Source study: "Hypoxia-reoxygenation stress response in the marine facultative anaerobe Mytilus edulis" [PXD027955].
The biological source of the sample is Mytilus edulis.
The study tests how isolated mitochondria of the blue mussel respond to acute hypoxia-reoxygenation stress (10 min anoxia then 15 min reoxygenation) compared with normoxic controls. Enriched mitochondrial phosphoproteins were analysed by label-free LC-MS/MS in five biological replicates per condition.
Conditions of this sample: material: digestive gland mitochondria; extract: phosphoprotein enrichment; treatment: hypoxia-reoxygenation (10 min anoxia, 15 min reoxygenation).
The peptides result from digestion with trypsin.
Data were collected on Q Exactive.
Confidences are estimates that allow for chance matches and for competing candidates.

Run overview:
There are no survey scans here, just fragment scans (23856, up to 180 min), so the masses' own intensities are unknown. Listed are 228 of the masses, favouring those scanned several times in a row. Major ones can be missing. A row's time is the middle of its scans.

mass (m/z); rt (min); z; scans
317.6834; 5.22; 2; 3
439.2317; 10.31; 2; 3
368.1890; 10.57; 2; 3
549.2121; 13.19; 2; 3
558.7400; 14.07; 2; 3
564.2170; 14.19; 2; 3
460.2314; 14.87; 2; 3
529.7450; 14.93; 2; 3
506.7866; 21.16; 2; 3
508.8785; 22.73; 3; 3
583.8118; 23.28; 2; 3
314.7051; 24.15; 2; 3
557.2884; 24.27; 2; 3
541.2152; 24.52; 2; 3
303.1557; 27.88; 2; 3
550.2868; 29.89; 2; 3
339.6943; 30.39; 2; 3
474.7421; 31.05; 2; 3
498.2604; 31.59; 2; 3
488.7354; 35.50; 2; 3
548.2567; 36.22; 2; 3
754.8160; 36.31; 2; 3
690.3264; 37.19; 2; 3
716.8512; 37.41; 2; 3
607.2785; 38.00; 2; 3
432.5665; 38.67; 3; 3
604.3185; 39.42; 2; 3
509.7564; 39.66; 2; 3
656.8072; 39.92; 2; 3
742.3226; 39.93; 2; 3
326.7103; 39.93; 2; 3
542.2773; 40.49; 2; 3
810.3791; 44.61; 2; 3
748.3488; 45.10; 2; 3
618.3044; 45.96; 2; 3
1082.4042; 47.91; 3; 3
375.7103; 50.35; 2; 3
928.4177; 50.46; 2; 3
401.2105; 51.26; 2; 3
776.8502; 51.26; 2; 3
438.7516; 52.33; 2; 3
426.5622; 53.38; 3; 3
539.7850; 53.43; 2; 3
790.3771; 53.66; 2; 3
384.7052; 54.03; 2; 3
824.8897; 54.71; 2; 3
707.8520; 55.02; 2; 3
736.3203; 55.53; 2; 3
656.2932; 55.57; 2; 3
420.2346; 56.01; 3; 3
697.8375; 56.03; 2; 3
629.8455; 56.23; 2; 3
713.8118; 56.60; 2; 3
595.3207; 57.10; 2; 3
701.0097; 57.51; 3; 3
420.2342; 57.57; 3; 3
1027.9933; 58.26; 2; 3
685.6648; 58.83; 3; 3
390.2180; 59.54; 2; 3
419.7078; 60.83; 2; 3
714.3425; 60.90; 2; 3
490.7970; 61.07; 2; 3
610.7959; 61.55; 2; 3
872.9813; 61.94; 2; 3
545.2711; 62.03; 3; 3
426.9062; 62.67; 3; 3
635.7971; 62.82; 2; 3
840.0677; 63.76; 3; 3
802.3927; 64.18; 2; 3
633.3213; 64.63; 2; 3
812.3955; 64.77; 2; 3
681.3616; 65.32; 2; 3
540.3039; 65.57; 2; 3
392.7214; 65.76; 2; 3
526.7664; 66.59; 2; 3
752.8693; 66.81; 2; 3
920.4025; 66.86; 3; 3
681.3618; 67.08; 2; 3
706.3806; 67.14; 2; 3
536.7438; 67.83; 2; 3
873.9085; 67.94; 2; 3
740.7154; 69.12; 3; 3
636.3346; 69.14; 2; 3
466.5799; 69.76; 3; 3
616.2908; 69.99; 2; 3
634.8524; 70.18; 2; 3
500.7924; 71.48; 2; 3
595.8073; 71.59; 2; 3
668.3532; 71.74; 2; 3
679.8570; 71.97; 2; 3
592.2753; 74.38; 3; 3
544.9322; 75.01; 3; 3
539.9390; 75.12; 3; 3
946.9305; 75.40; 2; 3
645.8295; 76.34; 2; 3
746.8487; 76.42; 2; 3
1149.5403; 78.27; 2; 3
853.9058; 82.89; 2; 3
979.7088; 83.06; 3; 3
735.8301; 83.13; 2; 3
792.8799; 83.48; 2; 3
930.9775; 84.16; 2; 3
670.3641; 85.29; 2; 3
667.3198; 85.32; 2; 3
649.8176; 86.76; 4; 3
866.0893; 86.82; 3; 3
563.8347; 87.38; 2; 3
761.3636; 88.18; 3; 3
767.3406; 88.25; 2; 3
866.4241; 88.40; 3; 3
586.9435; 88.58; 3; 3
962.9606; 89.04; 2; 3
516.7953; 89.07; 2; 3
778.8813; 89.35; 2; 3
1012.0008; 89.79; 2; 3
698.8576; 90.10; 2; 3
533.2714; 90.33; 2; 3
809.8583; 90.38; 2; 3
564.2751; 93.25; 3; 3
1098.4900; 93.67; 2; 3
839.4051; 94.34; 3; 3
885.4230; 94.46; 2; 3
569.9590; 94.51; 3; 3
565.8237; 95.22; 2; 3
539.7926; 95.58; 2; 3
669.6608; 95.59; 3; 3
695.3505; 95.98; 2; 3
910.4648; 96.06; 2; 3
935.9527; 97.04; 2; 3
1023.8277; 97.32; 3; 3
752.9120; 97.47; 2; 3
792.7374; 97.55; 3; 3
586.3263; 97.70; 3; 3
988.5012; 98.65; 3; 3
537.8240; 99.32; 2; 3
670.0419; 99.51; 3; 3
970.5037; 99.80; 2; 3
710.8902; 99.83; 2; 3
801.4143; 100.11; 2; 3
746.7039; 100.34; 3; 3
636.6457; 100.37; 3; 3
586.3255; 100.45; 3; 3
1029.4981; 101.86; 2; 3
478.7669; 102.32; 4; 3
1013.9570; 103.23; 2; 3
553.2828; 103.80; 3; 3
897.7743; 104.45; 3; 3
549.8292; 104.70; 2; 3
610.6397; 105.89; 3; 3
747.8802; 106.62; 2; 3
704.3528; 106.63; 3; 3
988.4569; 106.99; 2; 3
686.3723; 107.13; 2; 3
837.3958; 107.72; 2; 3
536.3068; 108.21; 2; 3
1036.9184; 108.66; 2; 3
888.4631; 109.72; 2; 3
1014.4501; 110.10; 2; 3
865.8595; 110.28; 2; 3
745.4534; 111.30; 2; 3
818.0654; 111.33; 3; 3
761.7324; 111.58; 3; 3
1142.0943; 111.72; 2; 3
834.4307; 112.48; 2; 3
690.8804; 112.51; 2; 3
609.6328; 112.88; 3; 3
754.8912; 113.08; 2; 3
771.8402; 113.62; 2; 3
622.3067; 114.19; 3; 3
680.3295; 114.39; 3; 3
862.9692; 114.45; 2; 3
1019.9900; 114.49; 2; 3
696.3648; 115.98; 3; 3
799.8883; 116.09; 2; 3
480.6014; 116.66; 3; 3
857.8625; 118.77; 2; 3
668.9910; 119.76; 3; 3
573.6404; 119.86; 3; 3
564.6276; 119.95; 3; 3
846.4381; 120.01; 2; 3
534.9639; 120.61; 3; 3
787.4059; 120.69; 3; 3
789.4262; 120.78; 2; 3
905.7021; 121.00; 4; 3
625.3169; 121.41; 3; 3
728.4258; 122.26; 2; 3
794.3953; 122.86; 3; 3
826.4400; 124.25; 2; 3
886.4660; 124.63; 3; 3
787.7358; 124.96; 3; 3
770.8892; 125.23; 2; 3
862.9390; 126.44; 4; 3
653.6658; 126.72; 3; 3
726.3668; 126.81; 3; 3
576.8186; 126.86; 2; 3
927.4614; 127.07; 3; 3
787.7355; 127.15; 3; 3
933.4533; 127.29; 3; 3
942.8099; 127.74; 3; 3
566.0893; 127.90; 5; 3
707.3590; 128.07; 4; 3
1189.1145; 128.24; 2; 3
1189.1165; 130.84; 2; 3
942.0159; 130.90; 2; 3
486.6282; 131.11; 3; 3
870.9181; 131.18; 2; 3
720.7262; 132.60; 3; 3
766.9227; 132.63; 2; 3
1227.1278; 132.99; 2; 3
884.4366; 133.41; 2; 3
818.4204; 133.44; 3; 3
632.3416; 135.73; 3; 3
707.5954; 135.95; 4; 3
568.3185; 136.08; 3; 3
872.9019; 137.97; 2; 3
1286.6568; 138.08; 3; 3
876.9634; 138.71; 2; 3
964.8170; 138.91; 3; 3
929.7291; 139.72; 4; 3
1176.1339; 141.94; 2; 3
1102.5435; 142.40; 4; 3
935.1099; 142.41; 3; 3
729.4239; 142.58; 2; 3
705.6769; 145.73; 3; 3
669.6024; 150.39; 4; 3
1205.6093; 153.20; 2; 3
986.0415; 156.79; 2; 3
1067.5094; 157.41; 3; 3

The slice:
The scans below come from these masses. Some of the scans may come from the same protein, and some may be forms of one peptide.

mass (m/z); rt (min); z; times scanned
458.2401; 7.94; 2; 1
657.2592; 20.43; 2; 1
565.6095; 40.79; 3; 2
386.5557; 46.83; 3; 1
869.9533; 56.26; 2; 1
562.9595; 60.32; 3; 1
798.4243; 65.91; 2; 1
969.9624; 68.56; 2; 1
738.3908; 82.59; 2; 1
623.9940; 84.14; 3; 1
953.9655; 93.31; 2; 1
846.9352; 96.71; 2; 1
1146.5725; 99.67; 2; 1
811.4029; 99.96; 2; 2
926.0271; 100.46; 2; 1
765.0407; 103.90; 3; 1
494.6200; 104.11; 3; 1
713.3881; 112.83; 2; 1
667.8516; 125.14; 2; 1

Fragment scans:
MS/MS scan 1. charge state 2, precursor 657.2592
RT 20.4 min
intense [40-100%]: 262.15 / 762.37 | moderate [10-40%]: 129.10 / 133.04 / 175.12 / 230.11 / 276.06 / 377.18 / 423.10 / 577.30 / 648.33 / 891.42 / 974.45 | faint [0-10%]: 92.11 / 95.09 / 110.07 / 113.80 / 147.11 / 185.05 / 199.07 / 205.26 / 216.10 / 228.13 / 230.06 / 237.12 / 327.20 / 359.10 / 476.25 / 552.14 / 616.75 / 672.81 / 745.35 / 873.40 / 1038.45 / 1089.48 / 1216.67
Rank 1: C(cam)DM(ox)ENATVDSR (near certain, 99%)
Protein: Ras-related protein Rab (MEDL_841, A0A8S3PUJ6)
Labelled peaks: 175.12 -> y1, 262.15 -> y2, 377.18 -> y3, 476.25 -> y4, 577.30 -> y5, 648.33 -> y6, 762.37 -> y7, 891.42 -> y8, 1038.45 -> y9, 276.06 -> b2, 423.10 -> b3, 552.14 -> b4, 745.35 -> y7-NH3, 873.40 -> y8-H2O, 1089.48 -> y10-CH4SO, 359.10 -> b3-CH4SO, 133.04 -> a1

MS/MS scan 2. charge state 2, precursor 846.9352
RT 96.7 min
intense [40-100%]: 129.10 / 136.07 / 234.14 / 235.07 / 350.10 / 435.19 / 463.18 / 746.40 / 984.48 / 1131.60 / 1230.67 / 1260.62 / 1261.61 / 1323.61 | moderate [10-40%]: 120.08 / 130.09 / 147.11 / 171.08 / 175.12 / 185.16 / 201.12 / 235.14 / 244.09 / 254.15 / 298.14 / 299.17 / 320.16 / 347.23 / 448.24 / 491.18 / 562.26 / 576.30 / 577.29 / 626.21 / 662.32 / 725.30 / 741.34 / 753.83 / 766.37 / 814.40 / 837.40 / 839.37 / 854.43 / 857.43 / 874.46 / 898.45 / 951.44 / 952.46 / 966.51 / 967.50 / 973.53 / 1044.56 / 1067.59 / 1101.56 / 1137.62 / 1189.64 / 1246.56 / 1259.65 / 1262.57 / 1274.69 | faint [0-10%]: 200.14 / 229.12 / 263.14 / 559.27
Rank 1: M(ox)SDIVSAVQGIQDVSK (very likely, 90%)
Protein: SLC8A (MEDL_55298, A0A8S3ULF6)
Labelled peaks: 147.11 -> y1, 234.14 -> y2, 448.24 -> y4, 576.30 -> y5, 746.40 -> y7, 874.46 -> y8, 973.53 -> y9, 1044.56 -> y10, 1131.60 -> y11, 1230.67 -> y12, 235.07 -> b2, 350.10 -> b3, 463.18 -> b4, 562.26 -> b5, 129.10 -> y1-H2O, 130.09 -> y1-NH3, 559.27 -> y5-NH3, 857.43 -> y8-NH3, 171.08 -> b2-CH4SO, 435.19 -> a4, 201.12 -> int DI-CO, 229.12 -> int DI, 244.09 -> int QD, 299.17 -> int AVQ

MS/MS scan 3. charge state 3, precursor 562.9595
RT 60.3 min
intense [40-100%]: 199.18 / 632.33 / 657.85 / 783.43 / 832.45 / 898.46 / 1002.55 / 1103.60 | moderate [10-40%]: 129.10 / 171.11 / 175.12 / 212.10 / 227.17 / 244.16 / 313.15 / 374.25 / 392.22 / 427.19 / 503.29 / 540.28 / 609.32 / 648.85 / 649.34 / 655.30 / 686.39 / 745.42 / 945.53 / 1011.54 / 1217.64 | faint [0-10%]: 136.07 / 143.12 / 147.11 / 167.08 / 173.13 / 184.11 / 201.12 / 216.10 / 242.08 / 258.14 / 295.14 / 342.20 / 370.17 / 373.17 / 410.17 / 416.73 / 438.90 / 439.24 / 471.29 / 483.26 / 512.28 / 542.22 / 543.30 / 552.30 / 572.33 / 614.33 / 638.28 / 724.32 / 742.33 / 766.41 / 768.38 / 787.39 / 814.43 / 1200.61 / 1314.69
Rank 1: unknown
A peptide near this m/z would explain some peaks: ILDPNTNLPK [z=2] - 147.11 -> y1, 227.17 -> b2, 244.16 -> y2, 342.20 -> b3, 471.29 -> y4, 768.38 -> b7, 783.43 -> y7, 1011.54 -> y9

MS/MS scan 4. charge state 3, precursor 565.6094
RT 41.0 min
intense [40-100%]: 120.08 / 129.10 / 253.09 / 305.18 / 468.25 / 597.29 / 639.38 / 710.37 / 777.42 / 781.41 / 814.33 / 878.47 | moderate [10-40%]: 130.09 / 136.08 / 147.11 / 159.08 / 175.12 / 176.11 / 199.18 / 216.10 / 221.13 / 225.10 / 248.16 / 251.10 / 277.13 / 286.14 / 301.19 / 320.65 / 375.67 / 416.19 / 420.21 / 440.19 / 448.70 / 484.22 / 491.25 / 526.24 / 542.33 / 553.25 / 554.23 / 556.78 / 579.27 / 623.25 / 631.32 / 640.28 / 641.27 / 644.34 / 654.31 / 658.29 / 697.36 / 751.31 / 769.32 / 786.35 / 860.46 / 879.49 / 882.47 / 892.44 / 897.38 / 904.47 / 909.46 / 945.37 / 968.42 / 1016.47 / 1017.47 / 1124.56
Rank 1: QGTFHSQQAIEYGTK (near certain, 99%)
Protein: Succinate--CoA ligase [ADP/GDP-forming] subunit alpha, mitochondrial (MEDL_16659, A0A8S3R089)
Labelled peaks: 147.11 -> y1, 248.16 -> y2, 305.18 -> y3, 468.25 -> y4, 597.29 -> y5, 710.37 -> y6, 781.41 -> y7, 909.46 -> y8, 1124.56 -> y10, 658.29 -> b6, 786.35 -> b7, 129.10 -> y1-H2O, 130.09 -> y1-NH3, 579.27 -> y5-H2O, 892.44 -> y8-NH3, 416.19 -> b4-H2O, 553.25 -> b5-H2O, 554.23 -> b5-NH3, 277.13 -> b5-H2O(2+), 640.28 -> b6-H2O, 641.27 -> b6-NH3, 320.65 -> b6-H2O(2+), 769.32 -> b7-NH3, 897.38 -> b8-NH3, 448.70 -> b8-H2O(2+), 968.42 -> b9-NH3, 484.22 -> b9-H2O(2+), 159.08 -> int GT, 216.10 -> int SQ, 225.10 -> int HS, 120.08 -> imm(F), 136.08 -> imm(Y)

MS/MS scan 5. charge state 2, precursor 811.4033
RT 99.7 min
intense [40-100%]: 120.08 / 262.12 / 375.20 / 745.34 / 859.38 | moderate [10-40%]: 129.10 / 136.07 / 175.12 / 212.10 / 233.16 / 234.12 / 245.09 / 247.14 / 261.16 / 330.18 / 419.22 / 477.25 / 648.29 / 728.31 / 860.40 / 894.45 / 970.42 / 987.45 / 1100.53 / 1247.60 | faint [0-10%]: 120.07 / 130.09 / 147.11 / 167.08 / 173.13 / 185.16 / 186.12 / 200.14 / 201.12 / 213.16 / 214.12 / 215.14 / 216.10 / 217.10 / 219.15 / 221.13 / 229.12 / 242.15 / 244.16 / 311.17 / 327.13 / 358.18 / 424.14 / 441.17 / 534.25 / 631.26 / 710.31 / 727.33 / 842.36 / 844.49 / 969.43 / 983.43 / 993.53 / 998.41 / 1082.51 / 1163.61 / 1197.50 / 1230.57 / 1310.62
Rank 1: FNLFLQNPNDNGTK (near certain, 99%)
Protein: CLIC2 (MEDL_67841, A0A8S3VMX2)
Labelled peaks: 147.11 -> y1, 419.22 -> y4, 534.25 -> y5, 648.29 -> y6, 745.34 -> y7, 859.38 -> y8, 987.45 -> y9, 1100.53 -> y10, 1247.60 -> y11, 262.12 -> b2, 375.20 -> b3, 129.10 -> y1-H2O, 130.09 -> y1-NH3, 631.26 -> y6-NH3, 727.33 -> y7-H2O, 728.31 -> y7-NH3, 842.36 -> y8-NH3, 969.43 -> y9-H2O, 970.42 -> y9-NH3, 1082.51 -> y10-H2O, 1230.57 -> y11-NH3, 245.09 -> b2-NH3, 358.18 -> b3-NH3, 234.12 -> a2, 212.10 -> int NP, 233.16 -> int LF-CO, 242.15 -> int LQ, 261.16 -> int LF, 327.13 -> int PND, 441.17 -> int NPND, 120.08 -> imm(F)

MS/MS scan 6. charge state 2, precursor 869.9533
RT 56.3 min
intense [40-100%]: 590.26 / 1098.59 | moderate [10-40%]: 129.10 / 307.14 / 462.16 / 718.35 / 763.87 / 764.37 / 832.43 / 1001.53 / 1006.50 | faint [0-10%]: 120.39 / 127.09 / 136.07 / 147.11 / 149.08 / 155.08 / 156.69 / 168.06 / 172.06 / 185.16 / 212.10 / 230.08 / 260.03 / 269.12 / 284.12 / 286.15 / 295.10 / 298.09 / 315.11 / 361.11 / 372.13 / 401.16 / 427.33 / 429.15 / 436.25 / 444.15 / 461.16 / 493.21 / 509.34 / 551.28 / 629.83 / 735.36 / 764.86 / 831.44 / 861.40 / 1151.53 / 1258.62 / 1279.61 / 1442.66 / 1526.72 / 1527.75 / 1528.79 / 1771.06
Rank 1: LVGPNC(cam)PGIIKPGEC(cam)K (near certain, 99%)
Protein: Succinate--CoA ligase [ADP/GDP-forming] subunit alpha, mitochondrial (MEDL_16659, A0A8S3R089)
Labelled peaks: 147.11 -> y1, 307.14 -> y2, 493.21 -> y4, 590.26 -> y5, 718.35 -> y6, 831.44 -> y7, 1001.53 -> y9, 1098.59 -> y10, 1258.62 -> y11, 735.36 -> y13(2+), 763.87 -> y14(2+), 129.10 -> y1-H2O, 185.16 -> a2, 127.09 -> int GP-CO, 155.08 -> int GP, 212.10 -> int PN, 269.12 -> int GPN, 284.12 -> int PGE, 315.11 -> int C(cam)PG, 372.13 -> int PNC(cam), 429.15 -> int GPNC(cam), 444.15 -> int PGEC(cam), 509.34 -> int PGIIK, 764.37 -> y14(2+) M+1

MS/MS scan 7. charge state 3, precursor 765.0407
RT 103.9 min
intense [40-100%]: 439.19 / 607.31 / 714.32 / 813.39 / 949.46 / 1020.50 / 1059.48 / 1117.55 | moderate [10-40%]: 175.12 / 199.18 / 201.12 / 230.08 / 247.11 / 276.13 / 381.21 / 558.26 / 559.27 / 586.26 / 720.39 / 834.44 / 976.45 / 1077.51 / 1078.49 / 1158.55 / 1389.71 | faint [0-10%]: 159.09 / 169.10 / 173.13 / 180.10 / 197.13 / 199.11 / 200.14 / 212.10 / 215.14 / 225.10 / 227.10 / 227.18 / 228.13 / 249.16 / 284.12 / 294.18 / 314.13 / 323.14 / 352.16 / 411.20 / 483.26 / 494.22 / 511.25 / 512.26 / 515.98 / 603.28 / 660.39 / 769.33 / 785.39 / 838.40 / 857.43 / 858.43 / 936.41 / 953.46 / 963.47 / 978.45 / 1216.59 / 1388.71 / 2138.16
Rank 1: SDVHFQVYTVPAN(deam)NLPESFK (very likely, 95%)
Protein: CLIC2 (MEDL_67841, A0A8S3VMX2)
Labelled peaks: 294.18 -> y2, 381.21 -> y3, 607.31 -> y5, 720.39 -> y6, 834.44 -> y7, 949.46 -> y8, 1020.50 -> y9, 1117.55 -> y10, 559.27 -> y10(2+), 439.19 -> b4, 586.26 -> b5, 714.32 -> b6, 813.39 -> b7, 976.45 -> b8, 1077.51 -> b9, 284.12 -> b3-H2O, 1059.48 -> b9-H2O, 1158.55 -> b10-H2O, 411.20 -> a4, 558.26 -> a5, 785.39 -> a7, 169.10 -> int PA, 173.13 -> int TV-CO, 197.13 -> int VP, 199.11 -> int PE-CO, 200.14 -> int QV-CO, 201.12 -> int TV, 227.10 -> int PE, 228.13 -> int QV, 276.13 -> int FQ, 314.13 -> int PES, 511.25 -> int PAN(deam)NL, 512.26 -> int VHFQ

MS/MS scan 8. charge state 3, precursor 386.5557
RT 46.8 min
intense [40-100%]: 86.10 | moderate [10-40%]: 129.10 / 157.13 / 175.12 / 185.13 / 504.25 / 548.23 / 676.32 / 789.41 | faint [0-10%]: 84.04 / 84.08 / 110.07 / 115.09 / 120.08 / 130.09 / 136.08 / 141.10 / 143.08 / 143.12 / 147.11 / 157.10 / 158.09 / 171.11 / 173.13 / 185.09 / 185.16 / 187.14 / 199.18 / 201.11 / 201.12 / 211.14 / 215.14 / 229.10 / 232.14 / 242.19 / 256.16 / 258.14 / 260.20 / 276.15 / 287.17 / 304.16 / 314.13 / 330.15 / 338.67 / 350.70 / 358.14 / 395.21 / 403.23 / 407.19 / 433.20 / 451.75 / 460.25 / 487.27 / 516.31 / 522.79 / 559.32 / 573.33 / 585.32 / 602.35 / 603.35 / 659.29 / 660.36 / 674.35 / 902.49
Rank 1: AAILEERIDK (near certain, 98%)
Protein: TIR domain-containing protein (MEDL_1957, A0A8S3PSZ1)
Labelled peaks: 147.11 -> y1, 660.36 -> y5, 789.41 -> y6, 395.21 -> y6(2+), 902.49 -> y7, 451.75 -> y7(2+), 143.08 -> b2, 256.16 -> b3, 129.10 -> y1-H2O, 130.09 -> y1-NH3, 115.09 -> a2, 84.04 -> imm(E-H2O), 84.08 -> imm(K-NH3), 86.10 -> imm(L/I)

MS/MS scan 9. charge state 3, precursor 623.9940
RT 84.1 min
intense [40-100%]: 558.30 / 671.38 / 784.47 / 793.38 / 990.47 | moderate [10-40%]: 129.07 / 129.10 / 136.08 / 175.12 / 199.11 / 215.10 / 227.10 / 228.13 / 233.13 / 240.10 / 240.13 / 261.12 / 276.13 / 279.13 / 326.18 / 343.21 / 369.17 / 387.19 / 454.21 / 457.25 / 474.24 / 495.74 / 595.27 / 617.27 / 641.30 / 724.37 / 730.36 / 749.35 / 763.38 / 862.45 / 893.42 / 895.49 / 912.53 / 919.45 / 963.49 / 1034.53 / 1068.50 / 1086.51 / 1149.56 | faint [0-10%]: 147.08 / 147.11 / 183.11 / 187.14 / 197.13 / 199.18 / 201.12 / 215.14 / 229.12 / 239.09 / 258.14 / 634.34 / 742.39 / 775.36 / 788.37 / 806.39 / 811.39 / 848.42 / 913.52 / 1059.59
Rank 1: EKEPEPTFQILTNPAR (near certain, 99%)
Protein: PSMD1 (MEDL_53867, A0A8S3U7V1)
Labelled peaks: 175.12 -> y1, 343.21 -> y3, 457.25 -> y4, 558.30 -> y5, 671.38 -> y6, 784.47 -> y7, 912.53 -> y8, 1059.59 -> y9, 742.39 -> y13(2+), 258.14 -> b2, 387.19 -> b3, 811.39 -> b7, 1086.51 -> b9, 848.42 -> b15(2+), 326.18 -> y3-NH3, 895.49 -> y8-NH3, 862.45 -> y15-NH3(2+), 240.13 -> b2-H2O, 369.17 -> b3-H2O, 595.27 -> b5-H2O, 793.38 -> b7-H2O, 1068.50 -> b9-H2O, 187.14 -> int LT-CO, 197.13 -> int LT-H2O, 199.11 -> int PT, 215.14 -> int LT, 227.10 -> int EP, 276.13 -> int FQ
Likely co-fragmented peptide: VDATVETSLGEK [z=2] - 147.11 -> y1, 215.10 -> b2, 634.34 -> y6, 763.38 -> y7, 1034.53 -> y10, 1149.56 -> y11

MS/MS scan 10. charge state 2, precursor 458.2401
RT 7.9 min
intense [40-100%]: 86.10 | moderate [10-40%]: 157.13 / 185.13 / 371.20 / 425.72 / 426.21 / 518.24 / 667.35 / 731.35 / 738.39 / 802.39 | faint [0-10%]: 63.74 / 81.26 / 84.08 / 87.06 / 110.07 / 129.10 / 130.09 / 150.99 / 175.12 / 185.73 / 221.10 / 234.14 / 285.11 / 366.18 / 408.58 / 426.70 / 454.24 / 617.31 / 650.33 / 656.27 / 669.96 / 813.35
Rank 1: LANVM(ox)HSK (near certain, 99%)
Protein: RDH12 (MEDL_14970, A0A8S3QZS5)
Labelled peaks: 234.14 -> y2, 371.20 -> y3, 518.24 -> y4, 617.31 -> y5, 731.35 -> y6, 366.18 -> y6(2+), 802.39 -> y7, 185.13 -> b2, 129.10 -> y1-H2O, 130.09 -> y1-NH3, 454.24 -> y4-CH4SO, 667.35 -> y6-CH4SO, 738.39 -> y7-CH4SO, 157.13 -> a2, 84.08 -> imm(K-NH3), 86.10 -> imm(L/I), 87.06 -> imm(N), 110.07 -> imm(H)

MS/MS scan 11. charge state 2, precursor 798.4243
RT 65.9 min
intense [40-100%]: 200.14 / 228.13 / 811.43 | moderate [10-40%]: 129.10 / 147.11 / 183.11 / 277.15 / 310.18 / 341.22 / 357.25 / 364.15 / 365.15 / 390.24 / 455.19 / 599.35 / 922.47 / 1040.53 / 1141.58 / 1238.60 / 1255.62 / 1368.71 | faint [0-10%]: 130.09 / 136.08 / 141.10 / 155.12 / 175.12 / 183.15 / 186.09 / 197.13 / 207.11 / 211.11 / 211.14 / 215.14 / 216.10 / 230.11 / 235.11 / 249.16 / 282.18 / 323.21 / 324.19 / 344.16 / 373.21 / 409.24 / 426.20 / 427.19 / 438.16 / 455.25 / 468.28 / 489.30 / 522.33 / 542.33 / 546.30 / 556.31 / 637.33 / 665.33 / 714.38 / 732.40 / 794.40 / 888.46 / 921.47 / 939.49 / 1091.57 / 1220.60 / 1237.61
Rank 1: NLLNTTQPDGGQPIK (near certain, 99%)
Protein: Constitutive coactivator of PPAR-gamma-like protein 1,Constitutive coactivator of PPAR-gamma-like protein 2 (MEDL_65602, A0A8S3VKE3)
Labelled peaks: 147.11 -> y1, 357.25 -> y3, 542.33 -> y5, 599.35 -> y6, 714.38 -> y7, 811.43 -> y8, 939.49 -> y9, 1040.53 -> y10, 1141.58 -> y11, 1255.62 -> y12, 1368.71 -> y13, 228.13 -> b2, 341.22 -> b3, 455.25 -> b4, 556.31 -> b5, 129.10 -> y1-H2O, 130.09 -> y1-NH3, 468.28 -> y4-NH3, 794.40 -> y8-NH3, 921.47 -> y9-H2O, 922.47 -> y9-NH3, 1237.61 -> y12-H2O, 1238.60 -> y12-NH3, 732.40 -> y14-H2O(2+), 211.11 -> b2-NH3, 323.21 -> b3-H2O, 324.19 -> b3-NH3, 200.14 -> a2, 183.15 -> int PI-CO, 186.09 -> int GQ, 211.14 -> int PI, 216.10 -> int NT, 230.11 -> int TQ, 455.19 -> int PDGGQ

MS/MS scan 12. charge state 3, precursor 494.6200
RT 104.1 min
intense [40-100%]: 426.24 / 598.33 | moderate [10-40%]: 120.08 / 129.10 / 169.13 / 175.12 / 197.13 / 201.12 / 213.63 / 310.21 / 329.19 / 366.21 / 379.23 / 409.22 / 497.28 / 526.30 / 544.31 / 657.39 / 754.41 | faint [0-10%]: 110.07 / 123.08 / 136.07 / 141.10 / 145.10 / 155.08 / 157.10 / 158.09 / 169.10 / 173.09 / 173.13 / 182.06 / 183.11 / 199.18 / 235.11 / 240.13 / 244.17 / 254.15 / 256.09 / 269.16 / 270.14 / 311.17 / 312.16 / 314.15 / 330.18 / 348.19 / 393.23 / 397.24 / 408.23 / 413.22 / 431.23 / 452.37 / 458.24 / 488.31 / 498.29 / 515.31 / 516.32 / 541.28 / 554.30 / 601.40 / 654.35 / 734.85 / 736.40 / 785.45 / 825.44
Rank 1: PVISFIAGVTAPPGR (near certain, 99%)
Protein: Succinate--CoA ligase [ADP/GDP-forming] subunit alpha, mitochondrial (MEDL_16659, A0A8S3R089)
Labelled peaks: 175.12 -> y1, 329.19 -> y3, 426.24 -> y4, 213.63 -> y4(2+), 497.28 -> y5, 598.33 -> y6, 754.41 -> y8, 197.13 -> b2, 310.21 -> b3, 397.24 -> b4, 544.31 -> b5, 657.39 -> b6, 785.45 -> b8, 158.09 -> y1-NH3, 312.16 -> y3-NH3, 408.23 -> y4-H2O, 409.22 -> y4-NH3, 736.40 -> y8-H2O, 379.23 -> b4-H2O, 526.30 -> b5-H2O, 169.13 -> a2, 516.32 -> a5, 129.10 -> int GV-CO, 141.10 -> int AP-CO, 145.10 -> int TA-CO, 155.08 -> int PG, 157.10 -> int GV, 169.10 -> int AP, 173.09 -> int TA, 173.13 -> int IS-CO, 183.11 -> int IS-H2O, 201.12 -> int IS, 235.11 -> int SF, 270.14 -> int TAP, 330.18 -> int ISF-H2O, 348.19 -> int ISF, 120.08 -> imm(F)

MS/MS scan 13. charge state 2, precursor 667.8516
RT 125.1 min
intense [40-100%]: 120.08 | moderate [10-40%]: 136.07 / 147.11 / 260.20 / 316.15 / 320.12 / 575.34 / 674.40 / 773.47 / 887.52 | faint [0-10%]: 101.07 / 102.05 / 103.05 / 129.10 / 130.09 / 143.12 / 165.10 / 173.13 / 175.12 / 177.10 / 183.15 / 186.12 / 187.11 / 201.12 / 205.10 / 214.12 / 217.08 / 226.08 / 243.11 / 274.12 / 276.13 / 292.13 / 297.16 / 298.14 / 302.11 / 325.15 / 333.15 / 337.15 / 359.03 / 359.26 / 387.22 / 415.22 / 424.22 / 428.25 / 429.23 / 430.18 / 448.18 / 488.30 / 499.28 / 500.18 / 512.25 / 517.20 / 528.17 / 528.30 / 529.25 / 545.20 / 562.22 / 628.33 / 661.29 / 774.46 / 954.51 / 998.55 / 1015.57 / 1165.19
Rank 1: DGFQNVVSEVLK (near certain, 99%)
Protein: CD9 (MEDL_8463, A0A8S3QAL5)
Labelled peaks: 147.11 -> y1, 260.20 -> y2, 359.26 -> y3, 488.30 -> y4, 575.34 -> y5, 674.40 -> y6, 773.47 -> y7, 887.52 -> y8, 1015.57 -> y9, 320.12 -> b3, 448.18 -> b4, 562.22 -> b5, 661.29 -> b6, 129.10 -> y1-H2O, 130.09 -> y1-NH3, 998.55 -> y9-NH3, 499.28 -> y9-H2O(2+), 302.11 -> b3-H2O, 545.20 -> b5-NH3, 292.13 -> a3, 177.10 -> int GF-CO, 186.12 -> int NV-CO, 187.11 -> int VS, 205.10 -> int GF, 214.12 -> int NV, 217.08 -> int SE, 243.11 -> int QN, 276.13 -> int FQ, 298.14 -> int VSE-H2O, 316.15 -> int VSE, 333.15 -> int GFQ, 415.22 -> int VVSE, 429.23 -> int SEVL, 101.07 -> imm(Q), 102.05 -> imm(E), 120.08 -> imm(F)

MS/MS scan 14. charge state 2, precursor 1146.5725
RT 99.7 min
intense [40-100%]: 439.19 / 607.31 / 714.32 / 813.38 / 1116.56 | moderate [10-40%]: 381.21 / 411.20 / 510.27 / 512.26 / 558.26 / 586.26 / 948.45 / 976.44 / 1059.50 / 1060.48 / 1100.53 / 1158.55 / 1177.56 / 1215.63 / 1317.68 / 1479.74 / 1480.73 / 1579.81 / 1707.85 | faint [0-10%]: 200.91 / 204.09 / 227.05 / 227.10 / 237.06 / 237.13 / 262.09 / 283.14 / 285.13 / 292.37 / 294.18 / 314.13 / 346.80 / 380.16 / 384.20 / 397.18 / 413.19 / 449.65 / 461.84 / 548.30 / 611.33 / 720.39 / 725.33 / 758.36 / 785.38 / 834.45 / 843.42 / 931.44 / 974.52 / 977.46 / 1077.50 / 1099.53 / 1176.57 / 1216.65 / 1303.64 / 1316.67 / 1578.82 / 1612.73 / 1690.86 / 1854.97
Against scan 7, the neutral mass is about 0.97 Da lighter. Recurring here: that scan's b7, b8, b9, y2, y3, y5, y6 and y7. Moved by the same mass: that scan's y10 to 1116.56.
Rank 1: SDVHFQVYTVPANNLPESFK (near certain, 99%)
Protein: CLIC2 (MEDL_67841, A0A8S3VMX2)
Labelled peaks: 294.18 -> y2, 381.21 -> y3, 510.27 -> y4, 607.31 -> y5, 720.39 -> y6, 834.45 -> y7, 1116.56 -> y10, 1215.63 -> y11, 1316.67 -> y12, 1479.74 -> y13, 1578.82 -> y14, 439.19 -> b4, 586.26 -> b5, 714.32 -> b6, 813.38 -> b7, 976.44 -> b8, 1077.50 -> b9, 1176.57 -> b10, 843.42 -> b15(2+), 931.44 -> y8-NH3, 1099.53 -> y10-NH3, 1059.50 -> b9-H2O, 1060.48 -> b9-NH3, 1158.55 -> b10-H2O, 411.20 -> a4, 558.26 -> a5, 948.45 -> a8, 237.13 -> int VH, 283.14 -> int PAN, 285.13 -> int HF, 314.13 -> int PES, 384.20 -> int VHF, 397.18 -> int PANN, 413.19 -> int HFQ, 512.26 -> int VHFQ, 1480.73 -> y13 M+1

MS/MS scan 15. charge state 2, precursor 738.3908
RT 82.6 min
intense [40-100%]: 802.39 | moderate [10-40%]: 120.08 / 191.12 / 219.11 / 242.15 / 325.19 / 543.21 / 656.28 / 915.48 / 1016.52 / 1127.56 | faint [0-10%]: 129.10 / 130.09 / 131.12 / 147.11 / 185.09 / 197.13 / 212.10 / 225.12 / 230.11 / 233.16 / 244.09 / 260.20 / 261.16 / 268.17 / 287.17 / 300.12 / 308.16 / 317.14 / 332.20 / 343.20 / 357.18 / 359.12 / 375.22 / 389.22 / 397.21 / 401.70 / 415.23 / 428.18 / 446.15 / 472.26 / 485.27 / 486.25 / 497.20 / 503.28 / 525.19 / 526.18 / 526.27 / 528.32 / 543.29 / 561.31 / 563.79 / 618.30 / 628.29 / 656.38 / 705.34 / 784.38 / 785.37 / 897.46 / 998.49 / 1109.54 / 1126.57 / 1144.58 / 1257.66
Rank 1: AFIQTLPSDQDIK (near certain, 99%)
Protein: CLIC2 (MEDL_67841, A0A8S3VMX2)
Labelled peaks: 147.11 -> y1, 260.20 -> y2, 375.22 -> y3, 503.28 -> y4, 618.30 -> y5, 705.34 -> y6, 802.39 -> y7, 401.70 -> y7(2+), 915.48 -> y8, 1016.52 -> y9, 1144.58 -> y10, 1257.66 -> y11, 219.11 -> b2, 332.20 -> b3, 561.31 -> b5, 129.10 -> y1-H2O, 130.09 -> y1-NH3, 485.27 -> y4-H2O, 486.25 -> y4-NH3, 784.38 -> y7-H2O, 785.37 -> y7-NH3, 897.46 -> y8-H2O, 1126.57 -> y10-H2O, 1127.56 -> y10-NH3, 563.79 -> y10-H2O(2+), 543.29 -> b5-H2O, 191.12 -> a2, 185.09 -> int PS, 212.10 -> int QT-H2O, 230.11 -> int QT, 233.16 -> int FI-CO, 242.15 -> int IQ, 244.09 -> int DQ, 261.16 -> int FI, 300.12 -> int PSD, 325.19 -> int IQT-H2O, 343.20 -> int IQT, 357.18 -> int QDI, 359.12 -> int DQD, 389.22 -> int FIQ, 428.18 -> int PSDQ, 446.15 -> int SDQD, 543.21 -> int PSDQD, 656.28 -> int PSDQDI, 120.08 -> imm(F)

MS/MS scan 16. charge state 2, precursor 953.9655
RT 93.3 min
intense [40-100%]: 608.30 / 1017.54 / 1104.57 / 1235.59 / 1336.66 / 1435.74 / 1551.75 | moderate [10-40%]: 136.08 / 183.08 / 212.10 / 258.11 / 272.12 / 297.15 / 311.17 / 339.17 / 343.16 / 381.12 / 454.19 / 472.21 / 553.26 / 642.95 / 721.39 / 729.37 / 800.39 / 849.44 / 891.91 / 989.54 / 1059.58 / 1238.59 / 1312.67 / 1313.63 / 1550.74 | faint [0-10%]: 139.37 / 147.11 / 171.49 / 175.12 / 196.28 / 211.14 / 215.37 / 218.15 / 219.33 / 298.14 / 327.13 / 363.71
Rank 1: EAGVDVTMSPAQLGTTMAK (near certain, 99%)
Protein: Succinate--CoA ligase [ADP/GDP-forming] subunit alpha, mitochondrial (MEDL_16659, A0A8S3R089)
Labelled peaks: 147.11 -> y1, 218.15 -> y2, 608.30 -> y6, 721.39 -> y7, 849.44 -> y8, 1017.54 -> y10, 1104.57 -> y11, 1235.59 -> y12, 1336.66 -> y13, 1435.74 -> y14, 1550.74 -> y15, 258.11 -> b3, 472.21 -> b5, 183.08 -> b2-H2O, 339.17 -> b4-H2O, 454.19 -> b5-H2O, 553.26 -> b6-H2O, 272.12 -> int GVD, 297.15 -> int PAQ, 343.16 -> int AGVD, 1551.75 -> y15 M+1

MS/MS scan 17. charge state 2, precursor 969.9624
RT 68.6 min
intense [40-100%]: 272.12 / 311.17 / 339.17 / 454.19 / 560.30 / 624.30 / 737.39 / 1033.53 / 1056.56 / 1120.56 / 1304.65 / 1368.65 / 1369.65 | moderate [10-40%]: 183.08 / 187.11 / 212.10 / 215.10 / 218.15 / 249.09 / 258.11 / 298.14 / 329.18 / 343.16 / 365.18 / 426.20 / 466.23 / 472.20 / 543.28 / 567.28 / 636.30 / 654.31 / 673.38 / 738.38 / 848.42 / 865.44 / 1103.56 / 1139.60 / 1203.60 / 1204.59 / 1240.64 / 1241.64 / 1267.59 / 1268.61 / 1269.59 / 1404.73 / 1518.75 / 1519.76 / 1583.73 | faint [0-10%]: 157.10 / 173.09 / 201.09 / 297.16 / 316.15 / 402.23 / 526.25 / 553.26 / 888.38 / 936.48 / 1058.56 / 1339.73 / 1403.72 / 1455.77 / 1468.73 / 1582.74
Against scan 16, this peptide measures about 31.99 Da heavier. Recurring here: that scan's b3, b5 and y2. Shifted by that mass: scan 16's y12 to 1267.59, y13 to 1368.65, y15 to 1582.74.
Rank 1: EAGVDVTM(ox)SPAQLGTTM(ox)AK (near certain, 99%)
Protein: Succinate--CoA ligase [ADP/GDP-forming] subunit alpha, mitochondrial (MEDL_16659, A0A8S3R089)
Labelled peaks: 218.15 -> y2, 365.18 -> y3, 466.23 -> y4, 567.28 -> y5, 624.30 -> y6, 737.39 -> y7, 865.44 -> y8, 936.48 -> y9, 1033.53 -> y10, 1120.56 -> y11, 1267.59 -> y12, 1368.65 -> y13, 1582.74 -> y15, 201.09 -> b2, 258.11 -> b3, 472.20 -> b5, 402.23 -> y4-CH4SO, 560.30 -> y6-CH4SO, 673.38 -> y7-CH4SO, 848.42 -> y8-NH3, 1056.56 -> y11-CH4SO, 1203.60 -> y12-CH4SO, 1304.65 -> y13-CH4SO, 1403.72 -> y14-CH4SO, 1518.75 -> y15-CH4SO, 183.08 -> b2-H2O, 339.17 -> b4-H2O, 454.19 -> b5-H2O, 553.26 -> b6-H2O, 654.31 -> b7-H2O, 888.38 -> b9-H2O, 173.09 -> a2, 157.10 -> int GV, 187.11 -> int VD-CO, 215.10 -> int VD, 249.09 -> int TM(ox), 272.12 -> int GVD, 297.16 -> int PAQ, 298.14 -> int DVT-H2O, 316.15 -> int DVT, 343.16 -> int AGVD, 1369.65 -> y13 M+1, 1404.73 -> y14-CH4SO M+1, 1519.76 -> y15-CH4SO M+1

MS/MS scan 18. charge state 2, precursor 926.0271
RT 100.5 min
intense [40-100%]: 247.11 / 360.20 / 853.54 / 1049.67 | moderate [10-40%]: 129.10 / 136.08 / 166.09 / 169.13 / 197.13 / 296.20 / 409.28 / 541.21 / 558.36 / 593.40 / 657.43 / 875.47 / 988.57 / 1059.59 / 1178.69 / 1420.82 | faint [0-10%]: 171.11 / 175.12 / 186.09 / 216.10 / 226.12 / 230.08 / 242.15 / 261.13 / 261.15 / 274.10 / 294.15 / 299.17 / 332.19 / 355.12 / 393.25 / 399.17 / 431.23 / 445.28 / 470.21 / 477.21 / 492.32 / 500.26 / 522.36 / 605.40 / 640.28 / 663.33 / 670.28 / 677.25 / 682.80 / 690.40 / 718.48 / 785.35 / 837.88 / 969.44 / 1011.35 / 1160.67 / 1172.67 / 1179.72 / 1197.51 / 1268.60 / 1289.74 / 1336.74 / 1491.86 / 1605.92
Rank 1: VM(ox)LANQEPVPVVLLANK (near certain, 99%)
Protein: Ras-related protein Rab (MEDL_841, A0A8S3PUJ6)
Labelled peaks: 261.15 -> y2, 332.19 -> y3, 445.28 -> y4, 558.36 -> y5, 657.43 -> y6, 853.54 -> y8, 1049.67 -> y10, 1178.69 -> y11, 1420.82 -> y13, 1491.86 -> y14, 247.11 -> b2, 360.20 -> b3, 431.23 -> b4, 129.10 -> y1-H2O, 1289.74 -> y12-NH3, 296.20 -> b3-CH4SO, 785.35 -> b7-NH3, 169.13 -> int PV-CO, 186.09 -> int AN, 197.13 -> int PV, 261.13 -> int M(ox)L, 299.17 -> int LAN, 393.25 -> int PVPV, 409.28 -> int PVVL, 492.32 -> int PVPVV, 522.36 -> int PVVLL, 593.40 -> int PVVLLA, 605.40 -> int PVPVVL

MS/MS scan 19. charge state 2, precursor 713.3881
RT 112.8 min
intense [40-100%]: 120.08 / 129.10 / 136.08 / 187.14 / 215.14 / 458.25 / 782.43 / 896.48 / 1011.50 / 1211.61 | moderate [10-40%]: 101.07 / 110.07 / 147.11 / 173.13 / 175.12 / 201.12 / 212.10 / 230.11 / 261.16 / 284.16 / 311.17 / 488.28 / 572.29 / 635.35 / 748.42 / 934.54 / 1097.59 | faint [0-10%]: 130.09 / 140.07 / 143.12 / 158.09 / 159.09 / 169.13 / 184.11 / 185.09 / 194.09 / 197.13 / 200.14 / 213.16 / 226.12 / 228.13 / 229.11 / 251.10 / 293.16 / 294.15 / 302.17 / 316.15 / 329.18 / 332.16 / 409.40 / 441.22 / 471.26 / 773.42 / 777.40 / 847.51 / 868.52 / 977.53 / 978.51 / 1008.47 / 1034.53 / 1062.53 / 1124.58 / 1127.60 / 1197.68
Rank 1: QTVYSVLFNLNK (near certain, 99%)
Protein: Constitutive coactivator of PPAR-gamma-like protein 1,Constitutive coactivator of PPAR-gamma-like protein 2 (MEDL_65602, A0A8S3VKE3)
Labelled peaks: 147.11 -> y1, 261.16 -> y2, 488.28 -> y4, 635.35 -> y5, 748.42 -> y6, 847.51 -> y7, 934.54 -> y8, 1097.59 -> y9, 230.11 -> b2, 329.18 -> b3, 129.10 -> y1-H2O, 130.09 -> y1-NH3, 471.26 -> y4-NH3, 212.10 -> b2-H2O, 311.17 -> b3-H2O, 773.42 -> b7-H2O, 1034.53 -> b9-H2O, 101.07 -> a1, 120.08 -> imm(F), 136.08 -> imm(Y)

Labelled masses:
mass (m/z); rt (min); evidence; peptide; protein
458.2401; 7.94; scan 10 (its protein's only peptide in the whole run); LANVM(ox)HSK; RDH12 (A0A8S3QZS5) (rests on one peptide)
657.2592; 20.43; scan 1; C(cam)DM(ox)ENATVDSR; Ras-related protein Rab (A0A8S3PUJ6)
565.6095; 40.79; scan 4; QGTFHSQQAIEYGTK; Succinate--CoA ligase [ADP/GDP-forming] subunit alpha, mitochondrial (A0A8S3R089)
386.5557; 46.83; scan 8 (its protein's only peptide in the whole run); AAILEERIDK; TIR domain-containing protein (A0A8S3PSZ1) (rests on one peptide)
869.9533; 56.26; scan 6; LVGPNC(cam)PGIIKPGEC(cam)K; Succinate--CoA ligase [ADP/GDP-forming] subunit alpha, mitochondrial (A0A8S3R089)
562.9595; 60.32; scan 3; no label; -
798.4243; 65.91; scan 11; NLLNTTQPDGGQPIK; Constitutive coactivator of PPAR-gamma-like protein 1,Constitutive coactivator of PPAR-gamma-like protein 2 (A0A8S3VKE3)
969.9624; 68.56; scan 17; EAGVDVTM(ox)SPAQLGTTM(ox)AK; Succinate--CoA ligase [ADP/GDP-forming] subunit alpha, mitochondrial (A0A8S3R089)
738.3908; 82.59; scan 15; AFIQTLPSDQDIK; CLIC2 (A0A8S3VMX2)
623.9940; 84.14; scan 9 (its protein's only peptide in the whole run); EKEPEPTFQILTNPAR; PSMD1 (A0A8S3U7V1) (rests on one peptide)
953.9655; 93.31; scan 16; EAGVDVTMSPAQLGTTMAK; Succinate--CoA ligase [ADP/GDP-forming] subunit alpha, mitochondrial (A0A8S3R089)
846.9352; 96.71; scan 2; M(ox)SDIVSAVQGIQDVSK; SLC8A (A0A8S3ULF6)
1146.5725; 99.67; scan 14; SDVHFQVYTVPANNLPESFK; CLIC2 (A0A8S3VMX2)
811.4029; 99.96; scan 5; FNLFLQNPNDNGTK; CLIC2 (A0A8S3VMX2)
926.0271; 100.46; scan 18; VM(ox)LANQEPVPVVLLANK; Ras-related protein Rab (A0A8S3PUJ6)
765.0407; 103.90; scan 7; SDVHFQVYTVPAN(deam)NLPESFK; CLIC2 (A0A8S3VMX2)
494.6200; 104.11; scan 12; PVISFIAGVTAPPGR; Succinate--CoA ligase [ADP/GDP-forming] subunit alpha, mitochondrial (A0A8S3R089)
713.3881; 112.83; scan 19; QTVYSVLFNLNK; Constitutive coactivator of PPAR-gamma-like protein 1,Constitutive coactivator of PPAR-gamma-like protein 2 (A0A8S3VKE3)
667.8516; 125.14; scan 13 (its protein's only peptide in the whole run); DGFQNVVSEVLK; CD9 (A0A8S3QAL5) (rests on one peptide)

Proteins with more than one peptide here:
- Scans 1 and 18: 2 peptides of Ras-related protein Rab (MEDL_841, A0A8S3PUJ6). These scans cover residues 114-141 of its 220 residues.
- Scans 4, 6, 12, 16 and 17: 4 peptides of Succinate--CoA ligase [ADP/GDP-forming] subunit alpha, mitochondrial (MEDL_16659, A0A8S3R089). These scans cover residues 47-61, 147-162, 261-275 and 300-318 of its 325 residues.
- Scans 5, 7, 14 and 15: 3 peptides of CLIC2 (MEDL_67841, A0A8S3VMX2). These scans cover residues 52-71, 141-154 and 224-236 of its 278 residues.
- Scans 11 and 19: 2 peptides of Constitutive coactivator of PPAR-gamma-like protein 1,Constitutive coactivator of PPAR-gamma-like protein 2 (MEDL_65602, A0A8S3VKE3). These scans cover residues 255-269 and 514-525 of its 1119 residues.